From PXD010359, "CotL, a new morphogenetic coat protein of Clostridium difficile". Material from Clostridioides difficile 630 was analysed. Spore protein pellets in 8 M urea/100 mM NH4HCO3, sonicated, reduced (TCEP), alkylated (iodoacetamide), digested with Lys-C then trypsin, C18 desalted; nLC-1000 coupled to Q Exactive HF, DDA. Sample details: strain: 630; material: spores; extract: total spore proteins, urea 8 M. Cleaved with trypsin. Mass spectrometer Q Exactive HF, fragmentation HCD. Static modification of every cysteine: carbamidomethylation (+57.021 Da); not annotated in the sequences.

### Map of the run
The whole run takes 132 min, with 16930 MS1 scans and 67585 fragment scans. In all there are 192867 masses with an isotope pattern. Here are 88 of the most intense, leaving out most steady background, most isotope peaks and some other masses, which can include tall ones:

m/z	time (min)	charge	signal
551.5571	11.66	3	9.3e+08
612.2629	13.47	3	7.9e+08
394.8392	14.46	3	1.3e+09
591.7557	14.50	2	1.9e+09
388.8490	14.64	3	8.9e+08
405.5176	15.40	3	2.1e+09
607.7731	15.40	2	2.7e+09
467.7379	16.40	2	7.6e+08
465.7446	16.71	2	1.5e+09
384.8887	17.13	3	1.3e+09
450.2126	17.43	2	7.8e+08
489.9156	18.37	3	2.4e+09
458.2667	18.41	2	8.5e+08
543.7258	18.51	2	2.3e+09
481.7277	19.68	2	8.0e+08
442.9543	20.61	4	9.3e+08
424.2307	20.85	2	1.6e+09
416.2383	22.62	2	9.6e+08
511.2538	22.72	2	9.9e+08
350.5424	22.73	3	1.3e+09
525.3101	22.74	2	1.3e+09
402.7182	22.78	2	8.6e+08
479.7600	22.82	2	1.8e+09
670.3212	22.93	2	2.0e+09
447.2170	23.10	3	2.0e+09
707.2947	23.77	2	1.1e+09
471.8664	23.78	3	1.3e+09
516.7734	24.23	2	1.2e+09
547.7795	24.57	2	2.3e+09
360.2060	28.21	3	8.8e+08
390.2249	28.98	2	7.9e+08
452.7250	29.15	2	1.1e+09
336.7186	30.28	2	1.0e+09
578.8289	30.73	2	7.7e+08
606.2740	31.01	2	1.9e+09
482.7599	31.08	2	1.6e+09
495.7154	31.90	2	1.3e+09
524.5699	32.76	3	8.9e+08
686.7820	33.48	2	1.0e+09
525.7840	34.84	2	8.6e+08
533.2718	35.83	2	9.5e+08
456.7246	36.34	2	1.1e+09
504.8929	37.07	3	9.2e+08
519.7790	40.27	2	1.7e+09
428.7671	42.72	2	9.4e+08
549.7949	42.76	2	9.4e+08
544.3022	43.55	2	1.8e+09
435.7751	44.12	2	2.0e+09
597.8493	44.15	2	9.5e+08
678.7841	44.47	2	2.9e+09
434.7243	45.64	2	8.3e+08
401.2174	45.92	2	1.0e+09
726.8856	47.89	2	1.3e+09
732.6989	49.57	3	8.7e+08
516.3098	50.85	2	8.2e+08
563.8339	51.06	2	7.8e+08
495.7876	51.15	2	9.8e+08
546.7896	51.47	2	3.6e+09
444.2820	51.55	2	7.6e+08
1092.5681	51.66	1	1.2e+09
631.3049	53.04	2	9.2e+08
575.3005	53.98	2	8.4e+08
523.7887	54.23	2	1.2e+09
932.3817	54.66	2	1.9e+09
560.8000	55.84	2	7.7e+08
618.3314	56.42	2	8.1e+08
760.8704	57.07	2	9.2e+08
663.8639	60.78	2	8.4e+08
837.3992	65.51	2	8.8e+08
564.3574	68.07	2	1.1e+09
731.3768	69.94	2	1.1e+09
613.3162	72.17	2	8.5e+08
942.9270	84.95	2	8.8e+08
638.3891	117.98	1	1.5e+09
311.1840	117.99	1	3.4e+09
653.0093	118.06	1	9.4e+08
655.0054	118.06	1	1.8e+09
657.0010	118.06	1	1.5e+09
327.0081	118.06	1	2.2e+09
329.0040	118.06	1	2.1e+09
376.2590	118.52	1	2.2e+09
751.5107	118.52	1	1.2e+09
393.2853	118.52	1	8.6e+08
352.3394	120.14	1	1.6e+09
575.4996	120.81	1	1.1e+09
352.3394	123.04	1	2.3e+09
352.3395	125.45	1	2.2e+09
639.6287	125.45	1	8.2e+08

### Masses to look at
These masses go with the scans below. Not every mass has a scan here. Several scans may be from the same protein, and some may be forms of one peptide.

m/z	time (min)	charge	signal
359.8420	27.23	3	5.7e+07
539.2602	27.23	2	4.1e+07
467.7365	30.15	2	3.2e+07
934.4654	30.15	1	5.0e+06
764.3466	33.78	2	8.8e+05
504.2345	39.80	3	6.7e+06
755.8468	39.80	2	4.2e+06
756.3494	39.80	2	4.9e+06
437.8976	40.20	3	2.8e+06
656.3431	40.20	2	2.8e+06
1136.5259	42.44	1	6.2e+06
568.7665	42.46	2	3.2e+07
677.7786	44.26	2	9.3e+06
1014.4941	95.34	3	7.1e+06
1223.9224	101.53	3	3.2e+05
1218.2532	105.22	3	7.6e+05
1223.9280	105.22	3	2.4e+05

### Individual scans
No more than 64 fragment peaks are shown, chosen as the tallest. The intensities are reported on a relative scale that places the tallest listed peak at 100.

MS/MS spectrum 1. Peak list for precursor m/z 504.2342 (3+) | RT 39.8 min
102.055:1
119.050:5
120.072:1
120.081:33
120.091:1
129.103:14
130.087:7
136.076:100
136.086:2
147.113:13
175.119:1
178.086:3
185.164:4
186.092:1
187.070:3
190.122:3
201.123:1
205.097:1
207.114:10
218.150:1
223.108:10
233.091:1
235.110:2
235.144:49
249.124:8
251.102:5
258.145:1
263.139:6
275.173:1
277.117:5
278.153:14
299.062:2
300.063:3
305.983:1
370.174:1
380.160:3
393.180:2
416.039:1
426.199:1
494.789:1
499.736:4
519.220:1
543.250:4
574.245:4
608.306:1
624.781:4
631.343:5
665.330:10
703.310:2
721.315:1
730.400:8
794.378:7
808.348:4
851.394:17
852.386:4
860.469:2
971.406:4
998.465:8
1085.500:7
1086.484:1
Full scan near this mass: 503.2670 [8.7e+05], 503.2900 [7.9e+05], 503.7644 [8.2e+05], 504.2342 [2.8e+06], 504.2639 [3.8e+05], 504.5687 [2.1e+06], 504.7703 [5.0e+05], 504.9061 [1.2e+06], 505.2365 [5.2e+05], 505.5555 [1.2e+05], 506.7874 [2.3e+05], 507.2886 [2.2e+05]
Peak annotations: 147.11 = y1 +K; 278.15 = y2 +M; 393.18 = y3 +D; 608.31 = y5 +SK; 665.33 = y6 +G; 794.38 = y7 +E; 851.39 = y8 +G; 998.47 = y9 +F; 499.74 = y9^2; 1085.50 = y10 +S; 543.25 = y10^2; 624.78 = y11^2 +Y; 263.14 = b2 +YV; 426.20 = b3 +Y; 129.10 = y1-18; 130.09 = y1-17; 235.14 = a2; 187.07 = int GE; 205.10 = int FG; 207.11 = int SF-28; 223.11 = int YS-28; 233.09 = int YS-18; 235.11 = int SF; 251.10 = int YS; 102.06 = imm E; 120.08 = imm F; 136.08 = imm Y
Interpretation: YVYSFGEGSKDMK - 0.99
Source protein: Pyruvate, phosphate dikinase (ppdK, Q181Z4)

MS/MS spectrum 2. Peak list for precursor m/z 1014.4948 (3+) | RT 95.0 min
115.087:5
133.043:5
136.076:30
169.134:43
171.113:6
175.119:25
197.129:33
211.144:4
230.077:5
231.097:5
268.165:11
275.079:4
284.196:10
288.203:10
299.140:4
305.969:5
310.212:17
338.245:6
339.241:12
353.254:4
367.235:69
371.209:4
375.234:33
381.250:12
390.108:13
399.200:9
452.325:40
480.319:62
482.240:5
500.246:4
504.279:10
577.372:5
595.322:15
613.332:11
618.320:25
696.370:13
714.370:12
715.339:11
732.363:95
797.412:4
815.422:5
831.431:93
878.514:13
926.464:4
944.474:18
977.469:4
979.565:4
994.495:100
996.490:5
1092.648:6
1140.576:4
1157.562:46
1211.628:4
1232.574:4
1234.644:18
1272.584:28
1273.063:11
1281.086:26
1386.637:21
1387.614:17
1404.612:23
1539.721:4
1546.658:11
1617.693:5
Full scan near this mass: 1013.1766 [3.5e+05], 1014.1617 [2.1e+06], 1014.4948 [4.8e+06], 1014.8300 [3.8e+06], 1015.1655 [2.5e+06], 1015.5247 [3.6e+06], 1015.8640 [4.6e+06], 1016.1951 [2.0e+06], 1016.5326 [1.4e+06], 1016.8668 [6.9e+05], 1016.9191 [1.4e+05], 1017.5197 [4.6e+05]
Peak annotations: 175.12 = y1 +R; 288.20 = y2 +I; 375.23 = y3 +S; 504.28 = y4 +E; 618.32 = y5 +N; 732.36 = y6 +N; 831.43 = y7 +V; 994.50 = y8 +Y; 1157.56 = y9 +Y; 1272.58 = y10 +D; 1386.64 = y11 +N; 1546.66 = y12 +C; 1617.69 = y13 +A; 1281.09 = y22^2; 171.11 = b2 +IG; 284.20 = b3 +L; 381.25 = b4 +P; 480.32 = b5 +V; 577.37 = b6 +P; 878.51 = b9 +PGF; 979.57 = b10 +T; 1092.65 = b11 +I; 715.34 = y6-17; 977.47 = y8-17; 353.25 = a4; 452.33 = a5; 169.13 = int PV-28; 197.13 = int PV; 211.14 = int LP; 230.08 = int ND; 231.10 = int TE; 268.17 = int GLP; 275.08 = int CN; 310.21 = int LPV; 367.24 = int GLPV; 390.11 = int CND; 399.20 = int PPGF; 595.32 = int PVPPGF; 613.33 = int PPGFTI; 133.04 = imm C(cam); 136.08 = imm Y
Interpretation: IGLPVPPGFTITTEACNDYYVNNESIR at M+1 - 0.99
Source protein: Pyruvate, phosphate dikinase (ppdK, Q181Z4)

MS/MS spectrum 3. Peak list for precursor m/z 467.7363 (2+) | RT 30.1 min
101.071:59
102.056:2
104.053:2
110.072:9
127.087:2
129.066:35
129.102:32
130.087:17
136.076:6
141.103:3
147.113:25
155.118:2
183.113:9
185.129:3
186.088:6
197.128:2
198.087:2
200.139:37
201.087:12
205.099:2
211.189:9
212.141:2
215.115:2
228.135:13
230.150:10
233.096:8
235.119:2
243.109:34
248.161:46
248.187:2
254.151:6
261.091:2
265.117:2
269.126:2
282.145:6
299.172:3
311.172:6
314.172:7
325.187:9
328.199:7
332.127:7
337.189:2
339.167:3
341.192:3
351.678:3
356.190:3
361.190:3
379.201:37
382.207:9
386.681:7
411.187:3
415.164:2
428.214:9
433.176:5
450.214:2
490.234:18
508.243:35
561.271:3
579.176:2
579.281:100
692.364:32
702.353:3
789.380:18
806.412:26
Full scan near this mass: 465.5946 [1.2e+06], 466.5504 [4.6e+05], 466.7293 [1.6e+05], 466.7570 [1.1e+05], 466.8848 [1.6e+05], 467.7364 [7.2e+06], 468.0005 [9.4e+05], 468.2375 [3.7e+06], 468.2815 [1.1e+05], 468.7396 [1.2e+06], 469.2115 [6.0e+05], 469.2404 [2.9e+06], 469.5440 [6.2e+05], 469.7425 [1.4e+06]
Peak annotations: 147.11 = y1 +K; 248.16 = y2 +T; 379.20 = y3 +M; 508.24 = y4 +E; 579.28 = y5 +A; 692.36 = y6 +L; 806.41 = y7 +N; 129.07 = b2 +GA; 243.11 = b3 +N; 356.19 = b4 +L; 129.10 = y1-18; 130.09 = y1-17; 230.15 = y2-18; 361.19 = y3-18; 490.23 = y4-18; 561.27 = y5-18; 789.38 = y7-17; 339.17 = b4-17; 101.07 = a2; 215.12 = a3; 328.20 = a4; 185.13 = int LA; 186.09 = int AN; 200.14 = int NL-28; 201.09 = int AE; 205.10 = int MT-28; 228.14 = int NL; 233.10 = int MT; 261.09 = int EM; 299.17 = int ANL; 314.17 = int LAE; 332.13 = int AEM; 428.21 = int NLAE; 433.18 = int AEMT; 102.06 = imm E; 104.05 = imm M
Interpretation: GANLAEMTK - 0.99
Source protein: Pyruvate, phosphate dikinase (ppdK, Q181Z4)

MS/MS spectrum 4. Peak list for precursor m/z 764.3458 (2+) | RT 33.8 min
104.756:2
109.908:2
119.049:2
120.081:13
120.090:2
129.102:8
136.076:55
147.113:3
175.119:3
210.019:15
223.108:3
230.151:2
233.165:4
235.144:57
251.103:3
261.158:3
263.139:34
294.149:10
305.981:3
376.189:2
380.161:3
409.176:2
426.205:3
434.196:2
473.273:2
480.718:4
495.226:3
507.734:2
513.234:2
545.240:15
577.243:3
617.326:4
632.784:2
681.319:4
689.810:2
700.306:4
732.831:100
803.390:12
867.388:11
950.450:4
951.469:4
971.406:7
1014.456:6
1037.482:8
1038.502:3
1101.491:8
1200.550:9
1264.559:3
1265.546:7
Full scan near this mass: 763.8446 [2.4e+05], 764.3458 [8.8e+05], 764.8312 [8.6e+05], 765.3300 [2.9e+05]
Peak annotations: 147.11 = y1 +K; 294.15 = y2 +M[Oxidation]; 409.18 = y3 +D; 681.32 = y6 +GSK; 867.39 = y8 +GE; 434.20 = y8^2; 1014.46 = y9 +F; 507.73 = y9^2; 1101.49 = y10 +S; 1264.56 = y11 +Y; 632.78 = y11^2; 263.14 = b2 +YV; 426.21 = b3 +Y; 513.23 = b4 +S; 129.10 = y1-18; 230.15 = y2-64; 473.27 = y4-64; 617.33 = y6-64; 803.39 = y8-64; 1200.55 = y11-64; 495.23 = b4-18; 235.14 = a2; 223.11 = int YS-28; 251.10 = int YS; 120.08 = imm F; 136.08 = imm Y
Interpretation: YVYSFGEGSKDM[Oxidation]K at M+1 - 0.99
Source protein: Pyruvate, phosphate dikinase (ppdK, Q181Z4)

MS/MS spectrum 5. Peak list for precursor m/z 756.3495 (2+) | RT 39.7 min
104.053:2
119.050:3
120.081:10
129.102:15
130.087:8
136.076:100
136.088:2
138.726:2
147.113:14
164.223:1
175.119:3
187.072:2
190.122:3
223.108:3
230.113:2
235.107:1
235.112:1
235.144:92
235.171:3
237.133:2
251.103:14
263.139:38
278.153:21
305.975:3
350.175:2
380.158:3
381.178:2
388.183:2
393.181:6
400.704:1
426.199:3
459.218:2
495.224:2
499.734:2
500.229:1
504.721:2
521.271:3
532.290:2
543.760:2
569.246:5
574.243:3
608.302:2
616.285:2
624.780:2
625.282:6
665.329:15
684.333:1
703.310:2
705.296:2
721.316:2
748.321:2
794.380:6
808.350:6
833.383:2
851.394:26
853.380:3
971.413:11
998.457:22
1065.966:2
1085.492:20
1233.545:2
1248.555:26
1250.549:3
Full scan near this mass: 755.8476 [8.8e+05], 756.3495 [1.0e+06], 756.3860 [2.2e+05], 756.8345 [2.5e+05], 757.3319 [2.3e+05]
Peak annotations: 147.11 = y1 +K; 278.15 = y2 +M; 393.18 = y3 +D; 521.27 = y4 +K; 608.30 = y5 +S; 665.33 = y6 +G; 794.38 = y7 +E; 851.39 = y8 +G; 998.46 = y9 +F; 499.73 = y9^2; 1085.49 = y10 +S; 1248.56 = y11 +Y; 624.78 = y11^2; 263.14 = b2 +YV; 426.20 = b3 +Y; 1233.55 = b11; 129.10 = y1-18; 130.09 = y1-17; 833.38 = y8-18; 495.22 = b4-18; 235.14 = a2; 187.07 = int GE; 223.11 = int YS-28; 235.11 = int SF; 251.10 = int YS; 388.18 = int GSKD; 104.05 = imm M; 120.08 = imm F; 136.08 = imm Y; 625.28 = y11^2 M+1
Interpretation: YVYSFGEGSKDMK at M+1 - 0.99
Source protein: Pyruvate, phosphate dikinase (ppdK, Q181Z4)

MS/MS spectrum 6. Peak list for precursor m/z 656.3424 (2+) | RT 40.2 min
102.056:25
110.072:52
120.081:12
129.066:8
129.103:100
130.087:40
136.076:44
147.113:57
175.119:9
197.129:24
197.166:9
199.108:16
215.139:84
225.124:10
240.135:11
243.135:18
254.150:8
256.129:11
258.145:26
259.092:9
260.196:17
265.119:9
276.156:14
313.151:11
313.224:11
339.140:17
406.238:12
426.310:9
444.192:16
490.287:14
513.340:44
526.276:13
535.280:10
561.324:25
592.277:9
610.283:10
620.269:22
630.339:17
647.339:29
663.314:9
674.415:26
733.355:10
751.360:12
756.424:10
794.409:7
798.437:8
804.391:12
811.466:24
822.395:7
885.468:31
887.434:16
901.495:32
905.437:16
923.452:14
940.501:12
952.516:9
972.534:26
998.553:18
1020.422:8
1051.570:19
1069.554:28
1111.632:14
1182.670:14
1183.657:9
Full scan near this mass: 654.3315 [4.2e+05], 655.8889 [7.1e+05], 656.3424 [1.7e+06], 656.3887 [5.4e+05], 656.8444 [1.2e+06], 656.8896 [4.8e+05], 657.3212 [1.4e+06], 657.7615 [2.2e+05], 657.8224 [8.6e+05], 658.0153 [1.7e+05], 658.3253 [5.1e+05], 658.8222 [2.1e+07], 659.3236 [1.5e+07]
Peak annotations: 147.11 = y1 +K; 276.16 = y2 +E; 490.29 = y4 +TL; 561.32 = y5 +A; 674.42 = y6 +L; 811.47 = y7 +H; 406.24 = y7^2; 940.50 = y8 +E; 1069.55 = y9 +E; 535.28 = y9^2; 243.14 = b2 +EI; 751.36 = b6; 822.40 = b7 +A; 923.45 = b8 +T; 129.10 = y1-18; 130.09 = y1-17; 258.15 = y2-18; 526.28 = y9-18^2; 225.12 = b2-18; 620.27 = b5-18; 733.36 = b6-18; 804.39 = b7-18; 905.44 = b8-18; 102.06 = a1; 215.14 = a2; 794.41 = a7; 647.34 = precursor-18^2; 259.09 = int EE; 110.07 = imm H
Interpretation: EIEEHLATLEK - 0.99
Source protein: Pyruvate, phosphate dikinase (ppdK, Q181Z4)

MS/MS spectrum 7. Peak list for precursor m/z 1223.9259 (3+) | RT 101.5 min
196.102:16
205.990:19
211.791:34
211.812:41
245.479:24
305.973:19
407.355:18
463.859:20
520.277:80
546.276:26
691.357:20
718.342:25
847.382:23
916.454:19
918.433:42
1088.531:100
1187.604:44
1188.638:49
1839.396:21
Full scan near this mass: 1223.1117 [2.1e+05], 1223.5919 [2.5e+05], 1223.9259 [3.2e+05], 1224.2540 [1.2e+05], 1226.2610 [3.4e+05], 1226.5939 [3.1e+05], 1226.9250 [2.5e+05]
Peak annotations: 718.34 = y6; 847.38 = y7 +E; 918.43 = y8 +A; 1088.53 = y10 +GL; 1187.60 = y11 +V
Interpretation: SGAVFSM[Oxidation]PGMMDTILNLGLNDNSVVGLAEATQNER at M+2 - 0.20 or SGAVFSMPGMM[Oxidation]DTILNLGLNDNSVVGLAEATQNER at M+2 - 0.20 or SGAVFSMPGM[Oxidation]MDTILNLGLNDNSVVGLAEATQNER at M+2 - 0.15 or anything else - 0.45
The site of the modification is ambiguous.
Source protein: Pyruvate, phosphate dikinase (ppdK, Q181Z4), if the peptide is right

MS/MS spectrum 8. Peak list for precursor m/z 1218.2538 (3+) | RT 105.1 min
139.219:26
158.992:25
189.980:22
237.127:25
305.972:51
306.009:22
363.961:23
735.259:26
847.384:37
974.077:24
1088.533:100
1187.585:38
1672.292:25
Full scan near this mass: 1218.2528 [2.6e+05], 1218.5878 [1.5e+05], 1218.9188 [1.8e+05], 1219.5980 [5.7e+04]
Peak annotations: 847.38 = y7; 1088.53 = y10 +GLA; 1187.59 = y11 +V
Interpretation: SGAVFSMPGMMDTILNLGLNDNSVVGLAEATQNER at M+1 - 0.55 or anything else - 0.45
Source protein: Pyruvate, phosphate dikinase (ppdK, Q181Z4), if the peptide is right

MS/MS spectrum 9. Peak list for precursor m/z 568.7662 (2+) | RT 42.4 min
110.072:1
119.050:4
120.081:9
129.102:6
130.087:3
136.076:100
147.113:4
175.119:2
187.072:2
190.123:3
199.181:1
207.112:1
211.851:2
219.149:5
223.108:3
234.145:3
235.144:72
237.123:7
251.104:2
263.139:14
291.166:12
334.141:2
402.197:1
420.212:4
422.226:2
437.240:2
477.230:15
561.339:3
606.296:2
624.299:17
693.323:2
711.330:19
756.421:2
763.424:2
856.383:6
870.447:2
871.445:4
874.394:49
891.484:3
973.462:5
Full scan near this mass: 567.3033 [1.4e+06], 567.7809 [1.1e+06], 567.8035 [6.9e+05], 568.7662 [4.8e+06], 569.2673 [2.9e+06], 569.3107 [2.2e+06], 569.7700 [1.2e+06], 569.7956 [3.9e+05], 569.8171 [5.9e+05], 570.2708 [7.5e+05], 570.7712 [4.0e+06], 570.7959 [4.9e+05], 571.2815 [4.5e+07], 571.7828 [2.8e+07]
Compared with scan 1, the neutral mass is about 374.16 Da lighter. Recurring here: that scan's b2 and y1. Moved by the same mass: scan 1's y5 to 234.15 (y2 here), y6 to 291.17 (y3 here), y7 to 420.21 (y4 here), y8 to 477.23 (y5 here), y9 to 624.30 (y6 here).
Peak annotations: 147.11 = y1 +K; 234.15 = y2 +S; 291.17 = y3 +G; 420.21 = y4 +E; 477.23 = y5 +G; 624.30 = y6 +F; 711.33 = y7 +S; 874.39 = y8 +Y; 973.46 = y9 +V; 263.14 = b2 +YV; 129.10 = y1-18; 130.09 = y1-17; 402.20 = y4-18; 693.32 = y7-18; 856.38 = y8-18; 235.14 = a2; 187.07 = int GE; 223.11 = int YS-28; 251.10 = int YS; 334.14 = int FGE; 120.08 = imm F; 136.08 = imm Y
Interpretation: YVYSFGEGSK - 0.99
Source protein: Pyruvate, phosphate dikinase (ppdK, Q181Z4)

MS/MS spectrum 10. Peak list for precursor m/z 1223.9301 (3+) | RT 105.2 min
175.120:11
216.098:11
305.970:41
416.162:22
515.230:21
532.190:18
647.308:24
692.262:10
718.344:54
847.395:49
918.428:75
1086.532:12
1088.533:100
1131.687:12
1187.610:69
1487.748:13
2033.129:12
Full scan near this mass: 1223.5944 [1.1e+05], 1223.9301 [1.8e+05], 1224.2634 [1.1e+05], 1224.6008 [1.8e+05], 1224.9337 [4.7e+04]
Peak annotations: 175.12 = y1 +R; 647.31 = y5; 718.34 = y6 +A; 847.40 = y7 +E; 918.43 = y8 +A; 1088.53 = y10 +GL; 1187.61 = y11 +V; 1487.75 = y14 +NSV; 216.10 = b3 +SGA; 532.19 = int PGMMD
Interpretation: SGAVFSM[Oxidation]PGMMDTILNLGLNDNSVVGLAEATQNER at M+2 - 0.30 or SGAVFSMPGMM[Oxidation]DTILNLGLNDNSVVGLAEATQNER at M+2 - 0.30 or SGAVFSMPGM[Oxidation]MDTILNLGLNDNSVVGLAEATQNER at M+2 - 0.25 or anything else - 0.15
The site of the modification is ambiguous.
Source protein: Pyruvate, phosphate dikinase (ppdK, Q181Z4)

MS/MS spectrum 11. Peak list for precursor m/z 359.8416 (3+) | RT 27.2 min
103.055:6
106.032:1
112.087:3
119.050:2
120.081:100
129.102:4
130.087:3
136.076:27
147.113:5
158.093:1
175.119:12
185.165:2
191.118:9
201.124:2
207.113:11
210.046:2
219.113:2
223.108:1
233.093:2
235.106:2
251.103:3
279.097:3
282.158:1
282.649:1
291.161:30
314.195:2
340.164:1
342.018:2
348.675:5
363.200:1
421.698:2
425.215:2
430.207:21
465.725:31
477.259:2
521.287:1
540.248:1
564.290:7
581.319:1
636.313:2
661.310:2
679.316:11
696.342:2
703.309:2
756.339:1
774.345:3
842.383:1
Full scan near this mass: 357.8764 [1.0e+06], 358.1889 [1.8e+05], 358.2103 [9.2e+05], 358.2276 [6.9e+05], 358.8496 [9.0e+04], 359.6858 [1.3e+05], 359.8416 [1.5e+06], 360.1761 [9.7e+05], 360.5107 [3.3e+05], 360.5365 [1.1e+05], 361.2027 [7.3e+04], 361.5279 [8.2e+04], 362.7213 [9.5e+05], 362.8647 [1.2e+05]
Peak annotations: 175.12 = y1 +R; 581.32 = y4 +SYR; 291.16 = y4^2; 696.34 = y5 +D; 348.68 = y5^2; 430.21 = y6^2 +Y; 465.73 = y7^2 +A; 219.11 = b2 +FA; 158.09 = y1-17; 314.20 = y2-17; 477.26 = y3-17; 564.29 = y4-17; 282.16 = y4-18^2; 282.65 = y4-17^2; 679.32 = y5-17; 340.16 = y5-17^2; 842.38 = y6-17; 421.70 = y6-17^2; 191.12 = a2; 207.11 = int AY-28; 223.11 = int SY-28; 233.09 = int SY-18; 235.11 = int AY; 251.10 = int SY; 279.10 = int YD; 112.09 = imm R-17; 120.08 = imm F; 136.08 = imm Y
Interpretation: FAYDSYRR - 0.99
Source protein: Pyruvate, phosphate dikinase (ppdK, Q181Z4)

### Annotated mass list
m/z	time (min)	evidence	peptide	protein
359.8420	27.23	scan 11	FAYDSYRR	ppdK
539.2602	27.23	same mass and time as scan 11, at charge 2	FAYDSYRR	ppdK
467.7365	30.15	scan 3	GANLAEMTK	ppdK
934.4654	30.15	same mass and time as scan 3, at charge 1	GANLAEMTK	ppdK
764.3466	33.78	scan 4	YVYSFGEGSKDM[Oxidation]K at M+1	ppdK
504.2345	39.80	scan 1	YVYSFGEGSKDMK	ppdK
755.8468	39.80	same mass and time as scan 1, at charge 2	YVYSFGEGSKDMK	ppdK
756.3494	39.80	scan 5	YVYSFGEGSKDMK at M+1	ppdK
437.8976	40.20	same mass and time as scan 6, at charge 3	EIEEHLATLEK	ppdK
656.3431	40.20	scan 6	EIEEHLATLEK	ppdK
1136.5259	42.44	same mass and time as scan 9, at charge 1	YVYSFGEGSK	ppdK
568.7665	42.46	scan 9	YVYSFGEGSK	ppdK
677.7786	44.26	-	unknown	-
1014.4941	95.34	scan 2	IGLPVPPGFTITTEACNDYYVNNESIR at M+1	ppdK
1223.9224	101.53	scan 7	SGAVFSM[Oxidation]PGMMDTILNLGLNDNSVVGLAEATQNER at M+2 (only a guess)	ppdK, if the peptide is right
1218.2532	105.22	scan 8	SGAVFSMPGMMDTILNLGLNDNSVVGLAEATQNER at M+1 (uncertain)	ppdK, if the peptide is right
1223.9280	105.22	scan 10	SGAVFSM[Oxidation]PGMMDTILNLGLNDNSVVGLAEATQNER at M+2 (site uncertain)	ppdK

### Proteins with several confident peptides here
- Scans 1, 2, 3, 4, 5, 6, 9, 10 and 11: 7 peptides of Pyruvate, phosphate dikinase (ppdK, Q181Z4). These scans cover residues 5-17, 24-59, 65-75 and 94-136 of its 875 residues. Scans 7 and 8 may belong here too.